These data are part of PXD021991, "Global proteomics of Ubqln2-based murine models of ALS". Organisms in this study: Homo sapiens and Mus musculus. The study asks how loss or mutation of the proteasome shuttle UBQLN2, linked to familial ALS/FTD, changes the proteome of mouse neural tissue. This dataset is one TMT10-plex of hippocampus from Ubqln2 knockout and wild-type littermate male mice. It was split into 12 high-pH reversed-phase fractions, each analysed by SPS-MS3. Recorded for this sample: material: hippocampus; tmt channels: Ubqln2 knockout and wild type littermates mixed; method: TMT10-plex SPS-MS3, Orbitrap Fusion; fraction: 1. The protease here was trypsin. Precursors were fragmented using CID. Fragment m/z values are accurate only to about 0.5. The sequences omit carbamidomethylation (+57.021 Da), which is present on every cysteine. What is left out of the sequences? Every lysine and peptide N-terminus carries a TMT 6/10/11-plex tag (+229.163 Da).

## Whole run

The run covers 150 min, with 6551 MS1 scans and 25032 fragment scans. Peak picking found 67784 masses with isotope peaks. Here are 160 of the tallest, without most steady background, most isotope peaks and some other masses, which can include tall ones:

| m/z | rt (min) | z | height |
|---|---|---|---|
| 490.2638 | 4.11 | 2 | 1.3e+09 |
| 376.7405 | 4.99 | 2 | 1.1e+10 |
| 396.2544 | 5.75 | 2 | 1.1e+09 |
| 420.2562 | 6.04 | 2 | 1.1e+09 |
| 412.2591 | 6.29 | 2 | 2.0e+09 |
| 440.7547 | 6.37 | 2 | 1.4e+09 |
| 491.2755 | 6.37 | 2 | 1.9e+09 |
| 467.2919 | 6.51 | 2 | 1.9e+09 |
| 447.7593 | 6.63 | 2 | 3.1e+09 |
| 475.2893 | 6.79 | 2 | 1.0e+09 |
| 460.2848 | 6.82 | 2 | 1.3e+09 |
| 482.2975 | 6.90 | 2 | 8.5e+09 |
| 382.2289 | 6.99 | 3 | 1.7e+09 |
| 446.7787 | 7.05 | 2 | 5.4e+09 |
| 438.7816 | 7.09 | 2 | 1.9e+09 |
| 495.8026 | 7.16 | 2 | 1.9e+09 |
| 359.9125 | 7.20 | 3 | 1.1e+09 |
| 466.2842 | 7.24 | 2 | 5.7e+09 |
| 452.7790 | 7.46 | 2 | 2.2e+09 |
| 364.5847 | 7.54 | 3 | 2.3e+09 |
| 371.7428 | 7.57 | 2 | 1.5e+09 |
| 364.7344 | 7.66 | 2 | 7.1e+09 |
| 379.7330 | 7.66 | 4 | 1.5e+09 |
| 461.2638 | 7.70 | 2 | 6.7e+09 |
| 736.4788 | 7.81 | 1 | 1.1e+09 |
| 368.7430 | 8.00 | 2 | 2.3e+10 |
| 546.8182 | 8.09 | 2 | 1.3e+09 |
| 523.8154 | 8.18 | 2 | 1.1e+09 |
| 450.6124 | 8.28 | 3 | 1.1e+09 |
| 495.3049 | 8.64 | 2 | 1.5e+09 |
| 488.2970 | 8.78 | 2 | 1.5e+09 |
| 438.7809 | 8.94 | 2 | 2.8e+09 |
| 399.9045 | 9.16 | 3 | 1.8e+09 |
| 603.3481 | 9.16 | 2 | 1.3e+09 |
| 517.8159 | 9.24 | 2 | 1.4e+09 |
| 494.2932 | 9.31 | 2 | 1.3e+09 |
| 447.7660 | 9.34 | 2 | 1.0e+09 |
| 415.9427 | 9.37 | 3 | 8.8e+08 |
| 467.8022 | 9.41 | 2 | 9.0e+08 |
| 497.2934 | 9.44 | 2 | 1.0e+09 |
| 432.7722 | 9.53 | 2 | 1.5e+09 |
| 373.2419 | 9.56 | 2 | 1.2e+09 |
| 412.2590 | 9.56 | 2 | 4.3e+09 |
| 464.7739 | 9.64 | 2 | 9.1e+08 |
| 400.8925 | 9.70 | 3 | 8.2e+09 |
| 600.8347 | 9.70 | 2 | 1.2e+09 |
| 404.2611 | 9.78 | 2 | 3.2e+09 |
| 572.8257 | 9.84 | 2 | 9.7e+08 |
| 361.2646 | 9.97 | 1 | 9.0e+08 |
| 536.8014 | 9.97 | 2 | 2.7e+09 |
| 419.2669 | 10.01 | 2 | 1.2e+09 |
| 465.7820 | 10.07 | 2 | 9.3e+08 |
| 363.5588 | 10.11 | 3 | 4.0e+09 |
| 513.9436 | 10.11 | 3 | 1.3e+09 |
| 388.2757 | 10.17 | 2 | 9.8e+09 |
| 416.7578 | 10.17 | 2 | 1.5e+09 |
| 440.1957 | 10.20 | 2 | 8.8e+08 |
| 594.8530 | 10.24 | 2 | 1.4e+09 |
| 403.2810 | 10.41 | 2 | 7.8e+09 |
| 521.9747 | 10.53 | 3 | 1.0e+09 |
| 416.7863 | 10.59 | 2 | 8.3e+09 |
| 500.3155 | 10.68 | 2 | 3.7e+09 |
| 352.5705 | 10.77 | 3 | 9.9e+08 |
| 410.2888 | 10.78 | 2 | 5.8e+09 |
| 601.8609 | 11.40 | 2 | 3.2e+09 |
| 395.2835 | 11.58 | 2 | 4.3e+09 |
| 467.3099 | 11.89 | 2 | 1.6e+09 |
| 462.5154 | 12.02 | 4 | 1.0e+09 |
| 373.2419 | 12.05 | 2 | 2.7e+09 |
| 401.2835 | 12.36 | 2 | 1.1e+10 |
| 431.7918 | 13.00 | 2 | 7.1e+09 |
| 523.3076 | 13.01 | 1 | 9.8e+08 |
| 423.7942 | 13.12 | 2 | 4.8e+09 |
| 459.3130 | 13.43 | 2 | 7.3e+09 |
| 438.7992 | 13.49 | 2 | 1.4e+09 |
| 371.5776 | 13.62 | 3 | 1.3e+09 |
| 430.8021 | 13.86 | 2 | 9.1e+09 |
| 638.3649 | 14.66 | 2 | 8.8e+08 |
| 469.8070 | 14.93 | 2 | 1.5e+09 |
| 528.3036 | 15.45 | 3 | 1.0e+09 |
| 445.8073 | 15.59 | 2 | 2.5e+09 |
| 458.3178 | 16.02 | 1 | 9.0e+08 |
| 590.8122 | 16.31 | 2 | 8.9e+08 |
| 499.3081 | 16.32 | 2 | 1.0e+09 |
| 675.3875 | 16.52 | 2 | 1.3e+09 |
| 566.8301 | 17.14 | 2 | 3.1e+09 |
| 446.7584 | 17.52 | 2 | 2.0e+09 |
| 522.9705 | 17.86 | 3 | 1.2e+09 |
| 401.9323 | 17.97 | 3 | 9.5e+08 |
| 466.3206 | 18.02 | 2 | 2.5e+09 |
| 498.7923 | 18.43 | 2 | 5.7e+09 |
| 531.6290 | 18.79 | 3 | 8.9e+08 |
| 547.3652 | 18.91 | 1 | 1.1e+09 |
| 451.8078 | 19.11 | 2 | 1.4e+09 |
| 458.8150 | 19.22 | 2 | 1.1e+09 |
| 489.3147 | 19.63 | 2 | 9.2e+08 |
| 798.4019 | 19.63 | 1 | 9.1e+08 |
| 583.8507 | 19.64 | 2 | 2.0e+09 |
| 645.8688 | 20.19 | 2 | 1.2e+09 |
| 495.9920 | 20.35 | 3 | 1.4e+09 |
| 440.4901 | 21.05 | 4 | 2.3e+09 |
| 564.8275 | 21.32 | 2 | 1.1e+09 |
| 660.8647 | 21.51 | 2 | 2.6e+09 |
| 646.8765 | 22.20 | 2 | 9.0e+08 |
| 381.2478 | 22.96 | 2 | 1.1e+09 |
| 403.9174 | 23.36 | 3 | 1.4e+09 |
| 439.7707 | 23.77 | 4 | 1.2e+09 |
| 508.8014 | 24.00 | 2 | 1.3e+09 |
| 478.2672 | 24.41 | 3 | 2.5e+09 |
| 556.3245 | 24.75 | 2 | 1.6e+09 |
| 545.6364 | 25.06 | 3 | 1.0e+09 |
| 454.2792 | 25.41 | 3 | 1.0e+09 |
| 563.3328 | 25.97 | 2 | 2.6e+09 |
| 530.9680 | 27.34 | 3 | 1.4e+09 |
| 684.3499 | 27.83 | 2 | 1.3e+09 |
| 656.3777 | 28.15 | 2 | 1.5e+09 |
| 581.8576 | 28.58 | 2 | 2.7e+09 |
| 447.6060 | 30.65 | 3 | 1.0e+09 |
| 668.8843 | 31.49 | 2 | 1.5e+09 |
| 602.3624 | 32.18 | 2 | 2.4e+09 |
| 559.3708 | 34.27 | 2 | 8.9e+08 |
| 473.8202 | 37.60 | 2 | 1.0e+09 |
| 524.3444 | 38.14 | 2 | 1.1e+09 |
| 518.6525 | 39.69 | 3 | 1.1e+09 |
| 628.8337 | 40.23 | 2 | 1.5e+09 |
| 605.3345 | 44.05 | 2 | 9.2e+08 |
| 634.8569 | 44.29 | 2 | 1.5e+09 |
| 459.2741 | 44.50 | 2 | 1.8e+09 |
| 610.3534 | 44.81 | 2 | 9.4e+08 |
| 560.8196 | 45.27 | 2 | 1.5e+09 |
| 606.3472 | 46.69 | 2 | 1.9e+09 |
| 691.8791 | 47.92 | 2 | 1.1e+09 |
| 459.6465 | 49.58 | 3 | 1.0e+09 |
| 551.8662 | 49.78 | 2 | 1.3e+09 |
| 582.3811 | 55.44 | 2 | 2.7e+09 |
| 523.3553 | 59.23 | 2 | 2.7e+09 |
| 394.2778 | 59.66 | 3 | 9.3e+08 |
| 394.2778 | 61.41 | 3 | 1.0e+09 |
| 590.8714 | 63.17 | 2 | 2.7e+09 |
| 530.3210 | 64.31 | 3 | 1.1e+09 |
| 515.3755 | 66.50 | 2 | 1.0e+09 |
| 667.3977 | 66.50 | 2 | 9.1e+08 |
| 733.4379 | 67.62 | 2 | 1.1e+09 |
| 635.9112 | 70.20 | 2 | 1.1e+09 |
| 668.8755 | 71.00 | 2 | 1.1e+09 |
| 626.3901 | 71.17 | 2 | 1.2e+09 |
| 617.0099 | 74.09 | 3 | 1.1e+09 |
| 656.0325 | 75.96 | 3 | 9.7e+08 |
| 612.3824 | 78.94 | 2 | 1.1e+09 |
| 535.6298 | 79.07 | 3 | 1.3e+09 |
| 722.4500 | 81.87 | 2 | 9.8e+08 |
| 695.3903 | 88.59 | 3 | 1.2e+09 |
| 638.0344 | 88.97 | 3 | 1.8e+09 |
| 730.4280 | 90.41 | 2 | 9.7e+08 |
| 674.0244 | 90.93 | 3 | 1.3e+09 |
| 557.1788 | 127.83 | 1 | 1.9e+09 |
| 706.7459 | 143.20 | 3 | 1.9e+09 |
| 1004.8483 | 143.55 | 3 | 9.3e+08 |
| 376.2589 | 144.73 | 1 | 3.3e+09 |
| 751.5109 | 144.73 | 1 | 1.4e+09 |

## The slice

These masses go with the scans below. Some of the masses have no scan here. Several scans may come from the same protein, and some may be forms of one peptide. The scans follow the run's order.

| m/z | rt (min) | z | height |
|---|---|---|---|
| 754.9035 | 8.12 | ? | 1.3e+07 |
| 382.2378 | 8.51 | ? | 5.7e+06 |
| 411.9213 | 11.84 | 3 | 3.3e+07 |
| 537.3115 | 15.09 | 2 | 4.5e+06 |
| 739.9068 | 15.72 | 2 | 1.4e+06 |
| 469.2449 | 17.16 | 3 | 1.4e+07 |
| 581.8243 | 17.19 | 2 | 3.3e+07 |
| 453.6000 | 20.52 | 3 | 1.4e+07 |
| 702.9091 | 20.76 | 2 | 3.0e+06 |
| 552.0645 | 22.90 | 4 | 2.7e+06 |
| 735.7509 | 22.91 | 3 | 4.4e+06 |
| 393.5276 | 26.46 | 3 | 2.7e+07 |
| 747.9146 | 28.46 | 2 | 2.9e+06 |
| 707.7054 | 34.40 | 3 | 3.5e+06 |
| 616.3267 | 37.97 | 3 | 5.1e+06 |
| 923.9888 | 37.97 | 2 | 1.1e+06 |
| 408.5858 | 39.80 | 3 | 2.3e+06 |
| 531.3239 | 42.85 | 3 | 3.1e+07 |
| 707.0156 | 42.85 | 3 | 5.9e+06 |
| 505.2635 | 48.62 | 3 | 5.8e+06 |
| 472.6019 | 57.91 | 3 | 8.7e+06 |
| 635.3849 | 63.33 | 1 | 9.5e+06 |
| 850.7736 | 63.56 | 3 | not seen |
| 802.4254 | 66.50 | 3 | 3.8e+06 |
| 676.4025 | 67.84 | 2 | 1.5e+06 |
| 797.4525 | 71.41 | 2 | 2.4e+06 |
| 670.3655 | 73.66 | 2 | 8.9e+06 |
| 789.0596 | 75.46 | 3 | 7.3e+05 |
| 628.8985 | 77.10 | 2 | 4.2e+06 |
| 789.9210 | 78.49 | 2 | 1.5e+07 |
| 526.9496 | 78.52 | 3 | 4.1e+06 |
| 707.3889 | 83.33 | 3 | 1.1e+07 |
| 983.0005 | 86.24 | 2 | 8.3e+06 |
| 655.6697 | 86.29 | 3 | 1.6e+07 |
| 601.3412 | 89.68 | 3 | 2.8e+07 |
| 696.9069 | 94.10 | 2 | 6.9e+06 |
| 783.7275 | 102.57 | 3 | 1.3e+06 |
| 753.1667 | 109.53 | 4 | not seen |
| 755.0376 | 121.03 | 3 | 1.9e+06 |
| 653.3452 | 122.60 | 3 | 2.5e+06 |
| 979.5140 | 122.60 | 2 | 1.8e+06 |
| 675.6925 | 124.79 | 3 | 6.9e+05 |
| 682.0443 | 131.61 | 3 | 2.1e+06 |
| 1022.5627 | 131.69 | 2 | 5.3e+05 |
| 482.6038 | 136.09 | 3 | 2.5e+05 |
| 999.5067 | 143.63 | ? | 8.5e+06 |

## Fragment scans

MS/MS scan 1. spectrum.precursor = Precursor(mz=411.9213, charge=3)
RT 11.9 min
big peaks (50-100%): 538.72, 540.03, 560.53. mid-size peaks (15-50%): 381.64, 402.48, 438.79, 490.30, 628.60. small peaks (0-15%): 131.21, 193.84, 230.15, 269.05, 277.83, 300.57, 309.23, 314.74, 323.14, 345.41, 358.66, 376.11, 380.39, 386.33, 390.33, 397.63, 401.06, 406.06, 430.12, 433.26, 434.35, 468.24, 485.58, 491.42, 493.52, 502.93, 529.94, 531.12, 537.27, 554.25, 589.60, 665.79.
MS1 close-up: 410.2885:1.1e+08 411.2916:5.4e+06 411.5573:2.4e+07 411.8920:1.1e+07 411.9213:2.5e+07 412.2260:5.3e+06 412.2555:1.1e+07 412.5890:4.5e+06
What each peak is: y1 (376.11), y2 (433.26), y3 (490.30), b1 (386.33), precursor-H2O+++ (406.06), y2 iso1 (434.35), y3 iso1 (491.42)
Leading candidate: RVCVGGK (almost certain)
From: Serine/threonine-protein phosphatase 2A 55 kDa regulatory subunit B gamma isoform (Ppp2r2c, Q8BG02)

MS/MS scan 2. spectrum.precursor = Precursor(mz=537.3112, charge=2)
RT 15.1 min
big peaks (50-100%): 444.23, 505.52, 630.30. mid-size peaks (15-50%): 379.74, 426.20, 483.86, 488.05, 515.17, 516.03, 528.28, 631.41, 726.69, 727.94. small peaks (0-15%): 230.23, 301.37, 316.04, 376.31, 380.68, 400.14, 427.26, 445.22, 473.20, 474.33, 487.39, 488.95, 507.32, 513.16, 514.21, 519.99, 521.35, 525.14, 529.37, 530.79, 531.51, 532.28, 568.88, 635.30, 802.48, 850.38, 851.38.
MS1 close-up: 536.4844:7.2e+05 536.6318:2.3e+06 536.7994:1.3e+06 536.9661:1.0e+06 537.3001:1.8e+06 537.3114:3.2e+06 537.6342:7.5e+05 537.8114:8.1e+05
What each peak is: y4 (444.23), b1 (301.37), b3 (515.17), b4 (630.30), b6 (802.48), y4-H2O (426.20), a3 (487.39), precursor-H2O++ (528.28), y4 iso1 (445.22), b4 iso1 (631.41)
Leading candidate: ALTDATPR (less likely)
From: Nuclear receptor subfamily 4 group A member 3 (Nr4a3, Q9QZB6), if the peptide is right

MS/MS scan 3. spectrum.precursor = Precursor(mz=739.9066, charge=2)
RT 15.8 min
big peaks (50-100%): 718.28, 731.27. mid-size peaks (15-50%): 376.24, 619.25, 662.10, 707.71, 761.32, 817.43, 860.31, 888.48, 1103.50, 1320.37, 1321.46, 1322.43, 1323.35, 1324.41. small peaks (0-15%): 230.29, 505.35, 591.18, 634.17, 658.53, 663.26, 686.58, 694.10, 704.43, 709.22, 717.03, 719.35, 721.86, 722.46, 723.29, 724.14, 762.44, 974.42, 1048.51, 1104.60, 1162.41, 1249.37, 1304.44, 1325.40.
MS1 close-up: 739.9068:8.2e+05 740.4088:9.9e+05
What each peak is: y1 (376.24), y2 (505.35), y3 (619.25), y4 (718.28), y5 (817.43), y6 (888.48), y7 (1048.51), y8 (1162.41), b3 (591.18), b4 (662.10), b5 (761.32), b6 (860.31), b7 (974.42), b8 (1103.50), precursor-H2O++ (731.27), b4 iso1 (663.26), y4 iso1 (719.35), b5 iso1 (762.44), b8 iso1 (1104.60)
Leading candidate: SNCAVVNEK (almost certain)
From: Vesicle-fusing ATPase (Nsf, P46460)

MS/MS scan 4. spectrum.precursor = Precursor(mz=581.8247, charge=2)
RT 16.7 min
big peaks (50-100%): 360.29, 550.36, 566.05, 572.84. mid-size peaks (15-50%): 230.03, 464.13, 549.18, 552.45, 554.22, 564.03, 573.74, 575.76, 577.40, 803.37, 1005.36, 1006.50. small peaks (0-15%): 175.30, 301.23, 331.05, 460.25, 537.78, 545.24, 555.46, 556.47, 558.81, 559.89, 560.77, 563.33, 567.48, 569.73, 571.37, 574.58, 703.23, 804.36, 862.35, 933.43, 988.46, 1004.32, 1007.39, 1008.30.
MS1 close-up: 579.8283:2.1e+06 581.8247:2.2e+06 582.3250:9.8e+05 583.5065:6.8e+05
What each peak is: y1 (175.30), y3 (360.29), y7 (862.35), b1 (301.23), b2 (464.13), b3 (577.40), b5 (803.37), b7 (988.46), a3 (549.18), precursor-H2O++ (572.84), b5 iso1 (804.36)
Leading candidate: AYIPEGQR (highly likely)
From: Somatotropin (Gh1, P06880)

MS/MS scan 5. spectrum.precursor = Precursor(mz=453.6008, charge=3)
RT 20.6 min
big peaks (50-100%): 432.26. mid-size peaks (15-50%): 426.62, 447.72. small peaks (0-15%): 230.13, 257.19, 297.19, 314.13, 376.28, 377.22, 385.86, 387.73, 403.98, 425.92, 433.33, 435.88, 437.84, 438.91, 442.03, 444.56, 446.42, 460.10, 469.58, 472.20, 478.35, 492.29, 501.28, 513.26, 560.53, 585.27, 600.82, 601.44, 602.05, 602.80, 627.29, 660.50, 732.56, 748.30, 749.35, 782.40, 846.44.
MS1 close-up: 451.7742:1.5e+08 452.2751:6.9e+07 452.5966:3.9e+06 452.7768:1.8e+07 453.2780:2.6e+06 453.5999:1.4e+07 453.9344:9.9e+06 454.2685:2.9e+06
What each peak is: y1 (376.28), y2 (513.26), y2++ (257.19), y3 (627.29), y3++ (314.13), y4++ (387.73), b2 (472.20), b3 (585.27), b5 (846.44), precursor-H2O+++ (447.72), y1 iso1 (377.22)
Leading candidate: ELLM[Oxidation]NHK (almost certain)
From: Actin-associated protein FAM107A (Fam107a, Q78TU8)

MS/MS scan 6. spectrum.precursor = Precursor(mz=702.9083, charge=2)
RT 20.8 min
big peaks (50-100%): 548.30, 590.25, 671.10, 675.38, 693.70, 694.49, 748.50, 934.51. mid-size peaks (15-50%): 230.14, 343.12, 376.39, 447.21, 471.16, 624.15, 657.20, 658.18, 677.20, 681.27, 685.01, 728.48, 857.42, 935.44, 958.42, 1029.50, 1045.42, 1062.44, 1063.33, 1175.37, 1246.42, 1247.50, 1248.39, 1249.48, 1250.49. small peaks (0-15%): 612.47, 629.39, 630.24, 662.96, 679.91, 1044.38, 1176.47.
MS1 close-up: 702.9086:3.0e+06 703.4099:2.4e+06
What each peak is: y1 (376.39), y2 (447.21), y3 (548.30), y4 (677.20), y5 (748.50), y7 (934.51), y8 (1062.44), b1 (343.12), b2 (471.16), b4 (657.20), b5 (728.48), b6 (857.42), b7 (958.42), b8 (1029.50), y8-H2O (1044.38), y8-NH3 (1045.42), a4 (629.39), precursor-H2O++ (693.70), b4 iso1 (658.18), y7 iso1 (935.44), y8 iso1 (1063.33)
Leading candidate: LQGEAETAK (almost certain)
From: Sterile alpha motif domain-containing protein 12 (Samd12, Q0VE29)

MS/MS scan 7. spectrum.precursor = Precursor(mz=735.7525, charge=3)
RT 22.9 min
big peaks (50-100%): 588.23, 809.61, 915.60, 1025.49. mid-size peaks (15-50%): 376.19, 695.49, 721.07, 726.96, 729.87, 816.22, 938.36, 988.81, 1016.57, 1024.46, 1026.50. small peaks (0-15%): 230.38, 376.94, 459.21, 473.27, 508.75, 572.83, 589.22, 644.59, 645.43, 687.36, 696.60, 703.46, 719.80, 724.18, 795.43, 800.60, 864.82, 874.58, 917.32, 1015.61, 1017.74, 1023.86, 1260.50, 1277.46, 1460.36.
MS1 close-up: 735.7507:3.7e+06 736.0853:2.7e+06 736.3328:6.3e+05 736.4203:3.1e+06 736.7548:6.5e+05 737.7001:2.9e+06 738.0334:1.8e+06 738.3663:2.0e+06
What each peak is: y1 (376.19), y5 (1016.57), y5++ (508.75), y6++ (572.83), y8++ (644.59), y9++ (695.49), y14++ (938.36), b3 (459.21), b5 (687.36), b6 (816.22), b7 (917.32), b11 (1260.50), b14++ (915.60), y12-H2O++ (864.82), b4 or y3 (588.23), y11++ or b12++ (809.61), precursor-H2O+++ (729.87), y5 iso1 (1017.74)
Leading candidate: TGAEVETGSQAKPDK (almost certain)
From: G-protein coupled receptor-associated sorting protein 2 (Gprasp2, Q8BUY8)

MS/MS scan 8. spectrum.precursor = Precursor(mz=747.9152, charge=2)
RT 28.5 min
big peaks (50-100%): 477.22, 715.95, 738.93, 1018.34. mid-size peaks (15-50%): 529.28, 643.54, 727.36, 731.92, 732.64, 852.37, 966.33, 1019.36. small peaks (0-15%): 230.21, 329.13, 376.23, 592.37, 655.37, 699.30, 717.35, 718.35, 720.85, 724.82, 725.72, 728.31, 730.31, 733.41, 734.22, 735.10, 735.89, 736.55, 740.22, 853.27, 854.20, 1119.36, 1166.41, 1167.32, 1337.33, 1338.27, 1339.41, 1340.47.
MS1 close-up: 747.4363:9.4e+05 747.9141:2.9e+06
What each peak is: y1 (376.23), y2 (477.22), y3 (592.37), y5 (852.37), y6 (966.33), y8 (1166.41), b1 (329.13), b3 (529.28), b5 (740.22), b7 (1018.34), b8 (1119.36), precursor-H2O++ (738.93), y5 iso1 (853.27), b7 iso1 (1019.36), y8 iso1 (1167.32)
Leading candidate: VAENPYDTK (almost certain)
From: DNA excision repair protein ERCC-5 (Ercc5, P35689)

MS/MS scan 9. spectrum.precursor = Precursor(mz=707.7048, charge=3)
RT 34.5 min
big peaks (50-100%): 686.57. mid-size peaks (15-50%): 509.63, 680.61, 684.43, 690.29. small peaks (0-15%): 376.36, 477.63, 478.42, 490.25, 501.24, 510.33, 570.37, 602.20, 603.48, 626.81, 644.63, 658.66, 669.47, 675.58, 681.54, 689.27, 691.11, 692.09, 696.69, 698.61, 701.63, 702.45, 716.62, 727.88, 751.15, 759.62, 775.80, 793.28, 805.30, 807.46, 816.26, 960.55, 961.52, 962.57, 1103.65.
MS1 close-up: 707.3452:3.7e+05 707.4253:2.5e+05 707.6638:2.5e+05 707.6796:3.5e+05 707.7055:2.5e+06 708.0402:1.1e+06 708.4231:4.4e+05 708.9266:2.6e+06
What each peak is: y2 (490.25), y4 (690.29), y5 (805.30), y8 (1103.65), b2 (501.24), b7++ (509.63), b9++ (602.20), b10++ (658.66), y4 iso1 (691.11)
Leading candidate: RDAM[Oxidation]PSDANLN[Deamidated]SINK (almost certain)
From: Protein phosphatase 3 catalytic subunit alpha (Ppp3ca, P63328)

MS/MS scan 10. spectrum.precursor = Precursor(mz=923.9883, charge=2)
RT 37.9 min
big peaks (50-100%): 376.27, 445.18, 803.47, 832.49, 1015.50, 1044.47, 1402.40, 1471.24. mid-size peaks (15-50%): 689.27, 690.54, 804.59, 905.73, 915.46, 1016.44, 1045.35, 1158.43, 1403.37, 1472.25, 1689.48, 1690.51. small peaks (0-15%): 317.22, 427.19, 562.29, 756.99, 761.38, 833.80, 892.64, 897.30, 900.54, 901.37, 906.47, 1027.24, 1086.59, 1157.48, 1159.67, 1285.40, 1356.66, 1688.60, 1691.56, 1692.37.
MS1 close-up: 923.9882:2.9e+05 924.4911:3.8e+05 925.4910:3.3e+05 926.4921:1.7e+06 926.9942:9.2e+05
What each peak is: y1 (376.27), y3 (562.29), y4 (690.54), y5 (761.38), y6 (832.49), y8 (1044.47), y9 (1158.43), y11 (1402.40), b1 (317.22), b2 (445.18), b4 (689.27), b5 (803.47), b6 (900.54), b7 (1015.50), b8 (1086.59), b9 (1157.48), b10 (1285.40), b11 (1356.66), y12-H2O++ (756.99), b2-H2O (427.19), b5 iso1 (804.59), b7 iso1 (1016.44), y8 iso1 (1045.35), y11 iso1 (1403.37)
Leading candidate: SQPFNPDAAQAN[Deamidated]K (almost certain)
From: Rap guanine nucleotide exchange factor 4 (Rapgef4, Q9EQZ6)

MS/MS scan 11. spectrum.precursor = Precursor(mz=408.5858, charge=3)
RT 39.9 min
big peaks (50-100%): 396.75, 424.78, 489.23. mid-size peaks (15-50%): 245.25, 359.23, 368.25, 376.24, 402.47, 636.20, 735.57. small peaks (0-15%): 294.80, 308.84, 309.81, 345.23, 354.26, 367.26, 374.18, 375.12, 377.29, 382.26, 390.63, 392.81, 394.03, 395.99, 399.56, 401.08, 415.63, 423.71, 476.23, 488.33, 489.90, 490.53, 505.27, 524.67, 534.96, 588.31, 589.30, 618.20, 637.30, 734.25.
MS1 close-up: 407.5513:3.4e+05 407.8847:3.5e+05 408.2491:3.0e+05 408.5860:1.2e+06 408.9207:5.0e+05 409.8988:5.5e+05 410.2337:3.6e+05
What each peak is: y1 (376.24), y3 (636.20), y4 (735.57), b4 (588.31), b4++ (294.80), b6++ (424.78), a2 (374.18), y2++ or b3++ (245.25), b5-H2O++ or y1-NH3 (359.23), y4++ or b5++ (368.25), y2 or b3 (489.23), y1 iso1 (377.29), y3 iso1 (637.30)
Leading candidate: DGSVFLK (more likely than not) / DGSVFIK (less likely)
From: A-kinase anchor protein 13 (Akap13, E9Q394) (or a close relative)

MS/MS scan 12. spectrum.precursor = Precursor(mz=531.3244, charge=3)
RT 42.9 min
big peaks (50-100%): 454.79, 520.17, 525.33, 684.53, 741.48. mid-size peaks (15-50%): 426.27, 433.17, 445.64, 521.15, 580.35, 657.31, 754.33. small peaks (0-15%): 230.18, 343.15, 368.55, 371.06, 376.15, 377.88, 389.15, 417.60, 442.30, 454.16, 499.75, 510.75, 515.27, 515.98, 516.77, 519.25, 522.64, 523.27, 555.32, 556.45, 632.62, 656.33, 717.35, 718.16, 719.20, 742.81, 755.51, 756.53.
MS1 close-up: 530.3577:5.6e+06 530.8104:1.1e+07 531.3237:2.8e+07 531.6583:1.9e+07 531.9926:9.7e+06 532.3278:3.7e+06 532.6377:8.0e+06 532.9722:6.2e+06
What each peak is: y1 (376.15), y2 (433.17), y3 (520.17), y4 (657.31), y5 (754.33), y5++ (377.88), y6++ (426.27), y7++ (454.79), y8++ (519.25), b2 (442.30), b3 (555.32), b4 (684.53), b5 (741.48), b9++ (580.35), y7-H2O++ (445.64), precursor-H2O+++ (525.33), y3 iso1 (521.15), y5 iso1 (755.51)
Leading candidate: VLLEGPPHSGK (almost certain)
From: Vesicle-fusing ATPase (Nsf, P46460)

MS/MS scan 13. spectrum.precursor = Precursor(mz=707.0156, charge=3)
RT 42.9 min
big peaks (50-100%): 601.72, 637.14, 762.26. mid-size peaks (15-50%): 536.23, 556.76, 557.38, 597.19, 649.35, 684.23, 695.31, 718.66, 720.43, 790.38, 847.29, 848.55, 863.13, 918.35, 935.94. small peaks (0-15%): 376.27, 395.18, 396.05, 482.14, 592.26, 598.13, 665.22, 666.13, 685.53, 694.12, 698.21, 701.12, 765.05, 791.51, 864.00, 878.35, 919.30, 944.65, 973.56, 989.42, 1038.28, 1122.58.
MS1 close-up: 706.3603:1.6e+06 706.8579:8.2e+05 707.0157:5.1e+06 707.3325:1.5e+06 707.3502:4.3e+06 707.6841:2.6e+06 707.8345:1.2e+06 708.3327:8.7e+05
What each peak is: y3 (395.18), y4 (482.14), y5 (597.19), y6 (684.23), y7 (847.29), y8 (918.35), y9 (989.42), y13++ (665.22), b3 (592.26), b5 (790.38), b10++ (601.72), b11++ (637.14), b12++ (718.66), b13++ (762.26), b15++ (863.13), b16++ (944.65), b9-H2O++ (556.76), precursor-H2O+++ (701.12), y5 iso1 (598.13), b5 iso1 (791.51), y8 iso1 (919.30)
Leading candidate: YAQPTPATAAAYSDSYGR (almost certain)
From: RNA binding protein fox-1 homolog 1 (Rbfox1, Q9JJ43)

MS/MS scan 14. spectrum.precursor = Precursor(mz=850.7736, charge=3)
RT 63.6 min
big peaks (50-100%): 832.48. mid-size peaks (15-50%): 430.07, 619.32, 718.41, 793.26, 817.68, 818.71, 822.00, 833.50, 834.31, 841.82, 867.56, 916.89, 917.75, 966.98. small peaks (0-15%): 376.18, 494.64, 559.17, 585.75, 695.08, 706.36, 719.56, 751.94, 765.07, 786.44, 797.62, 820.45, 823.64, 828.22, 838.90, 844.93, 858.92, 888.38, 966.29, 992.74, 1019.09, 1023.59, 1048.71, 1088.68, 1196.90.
Compared with scan 3, this peptide measures about 1071.50 Da heavier. Recurring here: scan 3's y1, y3, y4, y5, y6 and y7.
What each peak is: y1 (376.18), y3 (619.32), y4 (718.41), y5 (817.68), y6 (888.38), y7 (1048.71), b5++ (430.07), b6++ (494.64), b10++ (695.08), b11++ (751.94), b13++ (867.56), b14++ (916.89), b15++ (966.29), b16++ (1023.59), precursor-H2O+++ (844.93), y4 iso1 (719.56), y5 iso1 (818.71)
Leading candidate: RCPTDELSLSNCAVVNEK (almost certain)
From: Vesicle-fusing ATPase (Nsf, P46460)

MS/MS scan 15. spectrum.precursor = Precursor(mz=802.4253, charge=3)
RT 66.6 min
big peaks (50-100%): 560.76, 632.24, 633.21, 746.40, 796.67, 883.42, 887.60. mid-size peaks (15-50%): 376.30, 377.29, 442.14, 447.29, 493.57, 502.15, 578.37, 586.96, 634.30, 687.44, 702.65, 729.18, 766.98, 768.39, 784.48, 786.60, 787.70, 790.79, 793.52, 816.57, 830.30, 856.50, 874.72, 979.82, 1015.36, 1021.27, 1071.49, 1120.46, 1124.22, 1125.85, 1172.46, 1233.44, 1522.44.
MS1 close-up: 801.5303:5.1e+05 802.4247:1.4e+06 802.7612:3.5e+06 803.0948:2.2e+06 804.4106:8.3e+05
What each peak is: y1 (376.30), y2 (447.29), y4 (632.24), y5 (746.40), y6 (883.42), y6++ (442.14), y8 (1071.49), y9 (1172.46), y9++ (586.96), b8 (1021.27), b9 (1120.46), b9++ (560.76), b10 (1233.44), b13 (1522.44), b14++ (830.30), b15++ (887.60), b17++ (979.82), b18++ (1015.36), y5-NH3 (729.18), b12-H2O++ (687.44), precursor-H2O+++ (796.67)
Leading candidate: STTNPGSFVLTGMHNGQAK (almost certain)
From: Src homology 2 domain-containing transforming protein C3 (Shc3, A0A5F8MPM1)

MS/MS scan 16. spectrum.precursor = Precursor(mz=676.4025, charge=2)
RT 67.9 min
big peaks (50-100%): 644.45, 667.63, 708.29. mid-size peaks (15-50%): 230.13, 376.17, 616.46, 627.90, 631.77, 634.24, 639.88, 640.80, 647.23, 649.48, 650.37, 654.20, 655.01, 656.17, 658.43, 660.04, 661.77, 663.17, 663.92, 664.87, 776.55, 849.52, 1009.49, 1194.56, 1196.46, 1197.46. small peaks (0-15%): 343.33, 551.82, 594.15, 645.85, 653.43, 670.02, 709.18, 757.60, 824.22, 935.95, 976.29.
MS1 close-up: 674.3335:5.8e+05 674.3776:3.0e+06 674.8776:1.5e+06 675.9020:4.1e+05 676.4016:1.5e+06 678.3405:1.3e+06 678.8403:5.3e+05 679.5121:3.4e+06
What each peak is: y1 (376.17), y3 (594.15), y4 (708.29), y7 (1009.49), b1 (343.33), b4 (644.45), b7 (976.29), precursor-H2O++ (667.63), y4 iso1 (709.18)
Leading candidate: LSVDNAFK (highly likely)
From: Microtubule-actin cross-linking factor 1, isoforms 1/2/3/4 (Macf1, Q9QXZ0)

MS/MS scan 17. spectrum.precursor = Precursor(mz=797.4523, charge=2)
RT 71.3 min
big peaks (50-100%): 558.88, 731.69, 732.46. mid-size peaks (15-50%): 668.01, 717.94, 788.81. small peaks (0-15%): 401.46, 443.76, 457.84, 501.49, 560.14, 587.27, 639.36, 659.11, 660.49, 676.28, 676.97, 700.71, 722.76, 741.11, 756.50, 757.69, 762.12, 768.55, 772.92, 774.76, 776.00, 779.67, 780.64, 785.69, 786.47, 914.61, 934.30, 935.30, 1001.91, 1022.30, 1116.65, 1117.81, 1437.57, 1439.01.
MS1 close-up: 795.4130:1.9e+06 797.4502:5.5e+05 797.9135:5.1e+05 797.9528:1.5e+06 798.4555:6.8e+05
What each peak is: nothing assigned
Leading candidate: no confident match

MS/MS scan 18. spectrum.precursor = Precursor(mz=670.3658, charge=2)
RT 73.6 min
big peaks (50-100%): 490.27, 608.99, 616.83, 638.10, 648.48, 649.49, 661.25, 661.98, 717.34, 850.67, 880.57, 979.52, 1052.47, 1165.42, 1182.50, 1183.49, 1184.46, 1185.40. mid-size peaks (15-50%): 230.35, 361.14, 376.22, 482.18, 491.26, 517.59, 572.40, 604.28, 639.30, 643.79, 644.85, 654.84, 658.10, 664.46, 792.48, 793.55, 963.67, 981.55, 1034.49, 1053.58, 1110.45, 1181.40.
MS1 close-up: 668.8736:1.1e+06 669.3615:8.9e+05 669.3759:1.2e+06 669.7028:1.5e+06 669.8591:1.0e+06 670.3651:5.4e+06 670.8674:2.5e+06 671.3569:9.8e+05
What each peak is: y7 (850.67), y8 (979.52), b1 (361.14), b2 (490.27), b3 (604.28), b4 (717.34), b5 (880.57), b6 (981.55), b7 (1052.47), precursor-H2O++ (661.25), b2 iso1 (491.26), b7 iso1 (1053.58)
Leading candidate: MENLYTALR (almost certain)
From: Ankyrin-1 (Ank1, Q02357)

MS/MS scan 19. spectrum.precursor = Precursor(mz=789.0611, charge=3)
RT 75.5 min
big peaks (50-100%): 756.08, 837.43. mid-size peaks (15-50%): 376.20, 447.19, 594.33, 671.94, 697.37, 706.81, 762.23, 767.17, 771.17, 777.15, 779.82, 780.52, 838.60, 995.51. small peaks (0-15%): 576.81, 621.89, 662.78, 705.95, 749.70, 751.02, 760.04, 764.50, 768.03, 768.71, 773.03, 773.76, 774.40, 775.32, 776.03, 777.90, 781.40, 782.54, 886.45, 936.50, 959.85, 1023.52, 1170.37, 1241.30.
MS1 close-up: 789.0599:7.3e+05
What each peak is: y1 (376.20), y2 (447.19), y3 (594.33), y5 (780.52), y6 (837.43), y7 (936.50), b8 (1170.37), b15++ (886.45), b16++ (959.85), b12-H2O++ (756.08), y11++ or b10++ (671.94), b17++ or a7 (995.51), y8 or b7 (1023.52), y5 iso1 (781.40), y6 iso1 (838.60)
Leading candidate: LACTSCTFATSVGDAM[Oxidation]AK (almost certain)
From: Pogo transposable element with ZNF domain (Pogz, Q8BZH4)

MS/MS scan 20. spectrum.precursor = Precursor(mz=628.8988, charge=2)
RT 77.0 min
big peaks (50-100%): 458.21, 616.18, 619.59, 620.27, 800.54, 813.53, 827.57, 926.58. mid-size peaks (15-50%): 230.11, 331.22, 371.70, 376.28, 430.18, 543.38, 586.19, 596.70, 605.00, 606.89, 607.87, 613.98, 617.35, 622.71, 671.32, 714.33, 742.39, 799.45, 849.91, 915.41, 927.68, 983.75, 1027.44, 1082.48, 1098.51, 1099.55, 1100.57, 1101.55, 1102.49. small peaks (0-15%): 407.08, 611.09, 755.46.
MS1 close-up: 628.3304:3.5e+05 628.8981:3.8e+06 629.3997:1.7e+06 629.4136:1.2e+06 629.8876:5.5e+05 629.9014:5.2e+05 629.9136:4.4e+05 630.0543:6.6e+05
What each peak is: y6 (586.19), y7 (714.33), y8 (827.57), y9 (926.58), b2 (430.18), b3 (543.38), b4 (671.32), b5 (742.39), b6 (813.53), b8 (983.75), b9 (1082.48), y3 or b1 (331.22), precursor-H2O++ (620.27), y9 iso1 (927.68)
Leading candidate: TVLQAALGVR (almost certain)
From: Alsin (Als2, Q920R0)

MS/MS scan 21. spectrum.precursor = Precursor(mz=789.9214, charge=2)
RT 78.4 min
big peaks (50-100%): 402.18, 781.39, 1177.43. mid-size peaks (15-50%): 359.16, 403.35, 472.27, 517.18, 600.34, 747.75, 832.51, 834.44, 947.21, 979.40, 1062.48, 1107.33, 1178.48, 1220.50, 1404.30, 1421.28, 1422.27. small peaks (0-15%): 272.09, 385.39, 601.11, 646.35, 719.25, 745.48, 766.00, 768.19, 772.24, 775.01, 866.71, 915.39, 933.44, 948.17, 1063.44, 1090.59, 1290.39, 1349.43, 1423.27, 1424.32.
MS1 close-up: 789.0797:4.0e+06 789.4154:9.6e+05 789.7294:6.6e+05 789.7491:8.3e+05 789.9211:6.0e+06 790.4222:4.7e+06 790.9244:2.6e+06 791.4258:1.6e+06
What each peak is: y3 (402.18), y4 (517.18), y5 (646.35), y6 (745.48), y7 (832.51), y8 (979.40), y9 (1107.33), y10 (1220.50), b1 (359.16), b2 (472.27), b3 (600.34), b5 (834.44), b6 (933.44), b7 (1062.48), b8 (1177.43), b9 (1290.39), y2-NH3 (272.09), b6-H2O (915.39), a4 (719.25), y3 iso1 (403.35), b7 iso1 (1063.44), b8 iso1 (1178.48)
Leading candidate: ELQFSVEDINR (almost certain)
From: Ankyrin-1 (Ank1, Q02357)

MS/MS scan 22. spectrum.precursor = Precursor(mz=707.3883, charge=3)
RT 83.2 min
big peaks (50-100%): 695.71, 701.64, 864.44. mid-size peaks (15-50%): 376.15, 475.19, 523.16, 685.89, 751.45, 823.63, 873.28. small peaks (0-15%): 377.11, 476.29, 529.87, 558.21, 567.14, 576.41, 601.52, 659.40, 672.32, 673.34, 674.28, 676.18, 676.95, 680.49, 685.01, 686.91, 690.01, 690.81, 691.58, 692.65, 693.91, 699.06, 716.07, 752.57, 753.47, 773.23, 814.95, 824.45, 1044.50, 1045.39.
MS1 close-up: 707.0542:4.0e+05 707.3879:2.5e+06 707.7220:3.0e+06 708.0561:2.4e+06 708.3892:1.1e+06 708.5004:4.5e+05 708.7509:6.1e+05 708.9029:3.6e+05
What each peak is: y1 (376.15), y11++ (685.89), b4 (751.45), b7 (1044.50), b7++ (523.16), b10++ (659.40), b11++ (716.07), b13++ (823.63), b14++ (873.28), y4-H2O (672.32), y8-H2O++ (529.87), y2 or a2 (475.19), precursor-H2O+++ (701.64), y1 iso1 (377.11), b4 iso1 (752.57)
Leading candidate: LCTM[Oxidation]PPVGTDLNTVK (highly likely)
From: Microtubule-actin cross-linking factor 1, isoforms 1/2/3/4 (Macf1, Q9QXZ0)

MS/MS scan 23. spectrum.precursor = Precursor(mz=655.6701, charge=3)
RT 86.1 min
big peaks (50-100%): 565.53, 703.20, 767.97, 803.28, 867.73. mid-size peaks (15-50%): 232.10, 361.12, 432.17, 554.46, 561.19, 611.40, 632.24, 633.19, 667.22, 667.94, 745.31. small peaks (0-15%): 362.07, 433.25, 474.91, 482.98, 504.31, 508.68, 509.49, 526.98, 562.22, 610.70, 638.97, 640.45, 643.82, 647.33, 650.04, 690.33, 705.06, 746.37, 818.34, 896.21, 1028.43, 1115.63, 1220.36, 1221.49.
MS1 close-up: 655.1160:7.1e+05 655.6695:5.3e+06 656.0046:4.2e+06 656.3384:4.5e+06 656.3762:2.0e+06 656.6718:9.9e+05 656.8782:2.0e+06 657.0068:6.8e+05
What each peak is: y2 (232.10), y3 (361.12), y4 (432.17), y5 (561.19), y6 (632.24), y7 (745.31), b4 (690.33), b5 (818.34), b7++ (554.46), b8++ (610.70), b9++ (667.22), b10++ (703.20), b12++ (803.28), b13++ (867.73), y3 iso1 (362.07), y4 iso1 (433.25), y5 iso1 (562.22), y6 iso1 (633.19), y7 iso1 (746.37)
Leading candidate: SPLYQECLLAEAEGR (almost certain)
From: Regulator of G-protein signaling 14 (Rgs14, P97492)

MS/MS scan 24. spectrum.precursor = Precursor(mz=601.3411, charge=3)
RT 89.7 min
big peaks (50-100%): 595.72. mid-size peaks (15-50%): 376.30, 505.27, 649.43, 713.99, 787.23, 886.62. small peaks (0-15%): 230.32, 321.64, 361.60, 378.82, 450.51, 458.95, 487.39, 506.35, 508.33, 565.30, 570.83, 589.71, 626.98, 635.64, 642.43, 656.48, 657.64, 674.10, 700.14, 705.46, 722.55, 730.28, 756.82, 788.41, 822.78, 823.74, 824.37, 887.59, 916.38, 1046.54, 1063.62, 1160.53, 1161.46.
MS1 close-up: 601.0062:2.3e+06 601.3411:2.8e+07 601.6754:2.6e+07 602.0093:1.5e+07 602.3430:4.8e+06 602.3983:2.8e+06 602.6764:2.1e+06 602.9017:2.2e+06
What each peak is: y1 (376.30), y2 (505.27), y3 (642.43), y3++ (321.64), y4++ (378.82), y5 (916.38), y5++ (458.95), y6++ (508.33), y9++ (674.10), y10++ (730.28), b4 (656.48), b6 (886.62), b7 (1046.54), b8 (1160.53), b9++ (649.43), b10++ (713.99), precursor-H2O+++ (595.72), y2 iso1 (506.35), b4 iso1 (657.64), b6 iso1 (887.59), b8 iso1 (1161.46)
Leading candidate: LLSLMVCNHEK (almost certain)
From: Neurofibromin (Nf1, Q04690)

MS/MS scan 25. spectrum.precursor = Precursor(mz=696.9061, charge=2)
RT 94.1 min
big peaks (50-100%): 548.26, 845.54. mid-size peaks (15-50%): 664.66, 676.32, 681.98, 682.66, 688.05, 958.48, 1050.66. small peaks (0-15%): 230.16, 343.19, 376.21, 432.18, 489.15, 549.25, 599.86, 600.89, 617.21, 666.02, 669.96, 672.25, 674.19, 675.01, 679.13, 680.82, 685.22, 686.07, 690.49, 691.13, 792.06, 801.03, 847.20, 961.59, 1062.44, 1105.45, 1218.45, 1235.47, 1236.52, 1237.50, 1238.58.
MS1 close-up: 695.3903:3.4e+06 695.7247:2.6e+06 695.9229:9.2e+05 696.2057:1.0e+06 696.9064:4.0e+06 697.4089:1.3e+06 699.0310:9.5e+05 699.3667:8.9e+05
What each peak is: y4 (548.26), y8 (961.59), y9 (1062.44), b2 (432.18), b4 (617.21), b6 (845.54), b7 (958.48), b8 (1105.45), b9 (1218.45), precursor-H2O++ (688.05), y4 iso1 (549.25)
Leading candidate: TTANLDLFLR (almost certain)
From: Rap guanine nucleotide exchange factor 4 (Rapgef4, Q9EQZ6)

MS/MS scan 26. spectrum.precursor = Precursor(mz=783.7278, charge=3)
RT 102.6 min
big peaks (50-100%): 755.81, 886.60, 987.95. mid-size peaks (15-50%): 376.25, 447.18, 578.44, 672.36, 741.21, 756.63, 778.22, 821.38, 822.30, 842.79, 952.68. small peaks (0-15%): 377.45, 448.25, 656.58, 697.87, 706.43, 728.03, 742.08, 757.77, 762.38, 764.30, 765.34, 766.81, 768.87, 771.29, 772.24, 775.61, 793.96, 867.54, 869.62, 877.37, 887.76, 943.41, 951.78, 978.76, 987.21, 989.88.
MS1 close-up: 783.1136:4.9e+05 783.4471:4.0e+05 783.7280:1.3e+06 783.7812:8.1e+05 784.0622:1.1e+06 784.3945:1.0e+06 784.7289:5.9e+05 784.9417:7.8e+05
Against scan 19, the neutral mass is about 16.00 Da lighter. Recurring here: scan 19's b15++, y1 and y2. Moved by the same mass, divided by the ion's charge: scan 19's b16++ to 951.78, y3 to 578.44, y5 to 764.30, y6 to 821.38.
What each peak is: y1 (376.25), y2 (447.18), y3 (578.44), y5 (764.30), y6 (821.38), b5 (762.38), b12++ (765.34), b15++ (886.60), b16++ (951.78), b17++ (987.95), b12-H2O++ (755.81), b15-H2O++ (877.37), y2 iso1 (448.25), y6 iso1 (822.30)
Leading candidate: LACTSCTFATSVGDAMAK (highly likely)
From: Pogo transposable element with ZNF domain (Pogz, Q8BZH4)

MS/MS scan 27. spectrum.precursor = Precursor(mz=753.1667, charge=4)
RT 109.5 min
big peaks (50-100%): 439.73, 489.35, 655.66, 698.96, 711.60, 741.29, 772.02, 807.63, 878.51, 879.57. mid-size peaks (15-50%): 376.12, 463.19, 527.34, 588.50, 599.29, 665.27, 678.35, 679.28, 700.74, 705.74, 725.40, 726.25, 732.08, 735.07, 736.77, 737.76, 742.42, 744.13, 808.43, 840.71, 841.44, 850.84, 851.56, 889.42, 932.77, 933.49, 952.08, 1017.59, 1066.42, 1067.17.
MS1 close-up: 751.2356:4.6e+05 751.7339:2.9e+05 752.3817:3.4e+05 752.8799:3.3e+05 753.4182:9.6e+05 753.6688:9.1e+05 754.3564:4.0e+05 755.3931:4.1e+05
What each peak is: y1 (376.12), y2 (463.19), y6 (878.51), y6++ (439.73), y7++ (489.35), y13++ (772.02), y14++ (807.63), y15++ (850.84), b5 (599.29), b10++ (527.34), b13++ (698.96), b21++ (1066.42), b14-H2O++ (725.40), y6 iso1 (879.57)
Leading candidate: AGAGLPQSAAQQSAPANGILVPNGFSK (highly likely)
From: Interferon regulatory factor 2-binding protein 2 (Irf2bp2, E9Q1P8)

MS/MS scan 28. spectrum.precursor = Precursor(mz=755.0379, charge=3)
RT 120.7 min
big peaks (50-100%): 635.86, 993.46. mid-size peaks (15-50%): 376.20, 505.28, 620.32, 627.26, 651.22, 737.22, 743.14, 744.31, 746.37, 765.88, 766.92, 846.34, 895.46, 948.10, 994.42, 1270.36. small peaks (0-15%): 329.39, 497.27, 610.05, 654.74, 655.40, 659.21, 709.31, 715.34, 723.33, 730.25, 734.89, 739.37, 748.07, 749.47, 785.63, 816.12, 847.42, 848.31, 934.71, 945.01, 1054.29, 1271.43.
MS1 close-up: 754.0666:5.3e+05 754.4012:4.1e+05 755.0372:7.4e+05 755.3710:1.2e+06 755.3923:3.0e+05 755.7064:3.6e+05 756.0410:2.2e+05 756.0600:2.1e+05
What each peak is: y1 (376.20), y2 (505.28), y3 (620.32), y5 (895.46), y8++ (635.86), y9++ (709.31), b5 (846.34), b6 (993.46), b5 iso1 (847.42), b6 iso1 (994.42)
Leading candidate: EWTEAFPYDFQDEK (almost certain)
From: Ras-GEF domain-containing family member 1A (RASGEF1A, Q8N9B8, Homo sapiens)

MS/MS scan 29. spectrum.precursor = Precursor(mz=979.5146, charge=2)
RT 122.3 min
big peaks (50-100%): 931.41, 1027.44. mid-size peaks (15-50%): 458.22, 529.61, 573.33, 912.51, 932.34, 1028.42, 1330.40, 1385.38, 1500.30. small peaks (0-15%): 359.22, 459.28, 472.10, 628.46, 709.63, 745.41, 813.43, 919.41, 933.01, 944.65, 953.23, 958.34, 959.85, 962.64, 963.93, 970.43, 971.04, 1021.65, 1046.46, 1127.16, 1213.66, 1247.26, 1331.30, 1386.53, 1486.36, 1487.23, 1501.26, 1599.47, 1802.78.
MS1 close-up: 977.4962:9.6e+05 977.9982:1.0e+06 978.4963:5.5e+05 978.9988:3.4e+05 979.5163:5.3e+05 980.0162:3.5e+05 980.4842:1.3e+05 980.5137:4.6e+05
What each peak is: y4 (458.22), y5 (573.33), y7 (745.41), y8 (931.41), y9 (1046.46), y12 (1330.40), y15 (1599.47), b1 (359.22), b2 (472.10), b4 (628.46), b6 (813.43), b7 (912.51), b8 (1027.44), b9 (1213.66), b11 (1385.38), precursor-H2O++ (970.43), y4 iso1 (459.28), y8 iso1 (932.34), b8 iso1 (1028.42), y12 iso1 (1331.30), b11 iso1 (1386.53)
Leading candidate: ELGVGQVDWGDDLGLR (almost certain)
From: 182 kDa tankyrase-1-binding protein (Tnks1bp1, P58871)

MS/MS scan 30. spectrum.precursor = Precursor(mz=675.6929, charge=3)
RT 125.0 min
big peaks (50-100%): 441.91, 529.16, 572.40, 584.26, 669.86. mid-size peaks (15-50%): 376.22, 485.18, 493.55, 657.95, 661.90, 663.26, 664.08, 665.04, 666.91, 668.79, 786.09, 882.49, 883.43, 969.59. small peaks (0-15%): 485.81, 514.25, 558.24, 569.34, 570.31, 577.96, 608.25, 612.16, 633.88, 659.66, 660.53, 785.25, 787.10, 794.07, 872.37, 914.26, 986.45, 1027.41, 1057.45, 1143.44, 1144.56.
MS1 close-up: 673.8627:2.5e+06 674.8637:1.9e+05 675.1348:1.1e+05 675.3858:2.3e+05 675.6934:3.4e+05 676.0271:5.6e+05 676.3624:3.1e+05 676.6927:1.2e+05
What each peak is: y8 (785.25), y9 (882.49), y9++ (441.91), y10 (969.59), y10++ (485.18), y13++ (633.88), b2 (529.16), b5 (872.37), b8 (1143.44), b8++ (572.40), y9 iso1 (883.43), b8 iso1 (1144.56)
Leading candidate: WLDDLLASPPPNSGSAR (highly likely)
From: 182 kDa tankyrase-1-binding protein (Tnks1bp1, P58871)

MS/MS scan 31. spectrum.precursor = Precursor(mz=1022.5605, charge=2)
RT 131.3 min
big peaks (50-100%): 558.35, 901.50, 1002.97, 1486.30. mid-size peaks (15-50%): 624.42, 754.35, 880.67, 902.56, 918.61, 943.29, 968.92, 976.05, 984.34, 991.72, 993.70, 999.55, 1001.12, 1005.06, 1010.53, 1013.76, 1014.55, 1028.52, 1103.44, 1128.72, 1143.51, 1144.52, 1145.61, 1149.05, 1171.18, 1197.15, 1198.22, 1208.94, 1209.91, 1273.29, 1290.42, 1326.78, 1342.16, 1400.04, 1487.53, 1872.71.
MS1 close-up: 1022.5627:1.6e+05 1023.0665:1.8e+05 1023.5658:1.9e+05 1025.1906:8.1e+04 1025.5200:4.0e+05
What each peak is: y3 (624.42), y6 (1028.52), y7 (1143.51), y8 (1290.42), b3 (558.35), b5 (754.35), b6 (901.50), b7-NH3 (999.55), precursor-H2O++ (1013.76), b6 iso1 (902.56), y7 iso1 (1144.52)
Leading candidate: TLNPVFN[Deamidated]EQFTFK (almost certain)
From: Synaptotagmin-1 (Syt1, P46096)

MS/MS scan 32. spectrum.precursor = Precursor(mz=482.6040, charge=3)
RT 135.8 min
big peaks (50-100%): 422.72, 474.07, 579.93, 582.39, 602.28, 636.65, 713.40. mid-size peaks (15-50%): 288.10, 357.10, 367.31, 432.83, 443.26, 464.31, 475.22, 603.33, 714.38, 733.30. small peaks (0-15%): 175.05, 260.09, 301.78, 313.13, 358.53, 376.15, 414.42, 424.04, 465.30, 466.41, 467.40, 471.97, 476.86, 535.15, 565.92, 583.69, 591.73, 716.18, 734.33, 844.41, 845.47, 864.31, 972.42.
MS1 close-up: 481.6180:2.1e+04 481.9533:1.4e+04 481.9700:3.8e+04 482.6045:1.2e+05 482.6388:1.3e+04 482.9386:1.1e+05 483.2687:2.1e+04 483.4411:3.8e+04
What each peak is: y1 (175.05), y2 (288.10), y3 (474.07), y4 (602.28), y4++ (301.78), y5 (733.30), y5++ (367.31), y6 (864.31), y6++ (432.83), b4 (582.39), b5 (713.40), b5++ (357.10), b6 (844.41), b6++ (422.72), b7 (972.42), b8++ (579.93), b9++ (636.65), precursor-H2O+++ (476.86), y3 iso1 (475.22), y4 iso1 (603.33), b5 iso1 (714.38), y5 iso1 (734.33)
Leading candidate: ALPAMMQWIR (almost certain)
From: PI-PLC X domain-containing protein 3 (Plcxd3, Q8BLJ3)

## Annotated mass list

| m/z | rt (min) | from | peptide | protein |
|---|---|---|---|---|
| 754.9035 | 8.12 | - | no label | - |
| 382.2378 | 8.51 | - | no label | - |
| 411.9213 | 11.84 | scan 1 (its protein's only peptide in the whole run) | RVCVGGK | Ppp2r2c (rests on one peptide) |
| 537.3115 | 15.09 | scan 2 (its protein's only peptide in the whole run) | ALTDATPR (only a guess) | Nr4a3, if the peptide is right (rests on one peptide) |
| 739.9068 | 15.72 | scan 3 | SNCAVVNEK | Nsf |
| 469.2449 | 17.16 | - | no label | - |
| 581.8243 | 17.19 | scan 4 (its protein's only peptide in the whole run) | AYIPEGQR | Gh1 (rests on one peptide) |
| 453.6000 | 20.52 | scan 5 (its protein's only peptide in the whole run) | ELLM[Oxidation]NHK | Fam107a (rests on one peptide) |
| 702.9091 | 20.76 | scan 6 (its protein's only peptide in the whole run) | LQGEAETAK | Samd12 (rests on one peptide) |
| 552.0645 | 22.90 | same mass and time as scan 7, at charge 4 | TGAEVETGSQAKPDK | Gprasp2 |
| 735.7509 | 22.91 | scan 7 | TGAEVETGSQAKPDK | Gprasp2 |
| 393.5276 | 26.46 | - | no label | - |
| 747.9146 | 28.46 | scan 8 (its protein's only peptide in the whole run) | VAENPYDTK | Ercc5 (rests on one peptide) |
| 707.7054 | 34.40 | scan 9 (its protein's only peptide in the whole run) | RDAM[Oxidation]PSDANLN[Deamidated]SINK | Ppp3ca (rests on one peptide) |
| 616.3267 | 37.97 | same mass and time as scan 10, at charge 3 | SQPFNPDAAQAN[Deamidated]K | Rapgef4 |
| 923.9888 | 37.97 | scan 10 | SQPFNPDAAQAN[Deamidated]K | Rapgef4 |
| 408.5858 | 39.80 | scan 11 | DGSVFLK (I or L uncertain) | Akap13 (or a close relative) |
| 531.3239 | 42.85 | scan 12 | VLLEGPPHSGK | Nsf |
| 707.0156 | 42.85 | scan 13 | YAQPTPATAAAYSDSYGR | Rbfox1 |
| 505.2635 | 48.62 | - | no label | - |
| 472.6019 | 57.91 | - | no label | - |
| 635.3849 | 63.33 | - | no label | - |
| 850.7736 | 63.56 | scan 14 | RCPTDELSLSNCAVVNEK | Nsf |
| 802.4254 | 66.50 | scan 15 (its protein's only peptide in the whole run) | STTNPGSFVLTGMHNGQAK | Shc3 (rests on one peptide) |
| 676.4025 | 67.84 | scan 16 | LSVDNAFK | Macf1 |
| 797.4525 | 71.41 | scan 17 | no label | - |
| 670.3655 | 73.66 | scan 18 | MENLYTALR | Ank1 |
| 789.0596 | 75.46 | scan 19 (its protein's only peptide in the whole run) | LACTSCTFATSVGDAM[Oxidation]AK | Pogz (rests on one peptide) |
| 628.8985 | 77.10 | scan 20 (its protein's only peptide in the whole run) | TVLQAALGVR | Als2 (rests on one peptide) |
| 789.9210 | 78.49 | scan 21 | ELQFSVEDINR | Ank1 |
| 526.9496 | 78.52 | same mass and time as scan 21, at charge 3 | ELQFSVEDINR | Ank1 |
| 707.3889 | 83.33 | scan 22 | LCTM[Oxidation]PPVGTDLNTVK | Macf1 |
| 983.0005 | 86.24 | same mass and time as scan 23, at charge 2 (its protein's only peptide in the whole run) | SPLYQECLLAEAEGR | Rgs14 (rests on one peptide) |
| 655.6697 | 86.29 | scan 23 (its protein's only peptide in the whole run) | SPLYQECLLAEAEGR | Rgs14 (rests on one peptide) |
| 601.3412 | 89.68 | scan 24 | LLSLMVCNHEK | Nf1 |
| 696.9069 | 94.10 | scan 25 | TTANLDLFLR | Rapgef4 |
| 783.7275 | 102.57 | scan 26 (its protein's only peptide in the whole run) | LACTSCTFATSVGDAMAK | Pogz (rests on one peptide) |
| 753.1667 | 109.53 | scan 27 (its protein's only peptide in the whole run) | AGAGLPQSAAQQSAPANGILVPNGFSK | Irf2bp2 (rests on one peptide) |
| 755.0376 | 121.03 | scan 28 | EWTEAFPYDFQDEK | RASGEF1A |
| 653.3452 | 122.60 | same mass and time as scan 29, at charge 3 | ELGVGQVDWGDDLGLR | Tnks1bp1 |
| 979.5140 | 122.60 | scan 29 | ELGVGQVDWGDDLGLR | Tnks1bp1 |
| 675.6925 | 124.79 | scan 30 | WLDDLLASPPPNSGSAR | Tnks1bp1 |
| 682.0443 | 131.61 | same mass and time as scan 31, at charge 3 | TLNPVFN[Deamidated]EQFTFK | Syt1 |
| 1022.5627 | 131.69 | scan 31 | TLNPVFN[Deamidated]EQFTFK | Syt1 |
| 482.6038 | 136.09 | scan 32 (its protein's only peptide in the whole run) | ALPAMMQWIR | Plcxd3 (rests on one peptide) |
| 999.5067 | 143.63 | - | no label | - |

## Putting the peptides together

- Scans 3, 12 and 14: 3 peptides of Vesicle-fusing ATPase (Nsf, P46460). These scans cover residues 10-27 and 539-549 of its 744 residues.
- Scans 10 and 25: 2 peptides of Rap guanine nucleotide exchange factor 4 (Rapgef4, Q9EQZ6). These scans cover residues 809-818 and 966-978 of its 1011 residues.
- Scans 16 and 22: 2 peptides of Microtubule-actin cross-linking factor 1, isoforms 1/2/3/4 (Macf1, Q9QXZ0). These scans cover residues 2506-2513 and 6092-6106 of its 7354 residues.
- Scans 18 and 21: 2 peptides of Ankyrin-1 (Ank1, Q02357). These scans cover residues 1420-1430 and 1460-1468 of its 1862 residues.
- Scans 29 and 30: 2 peptides of 182 kDa tankyrase-1-binding protein (Tnks1bp1, P58871). These scans cover residues 685-701 and 1296-1311 of its 1720 residues.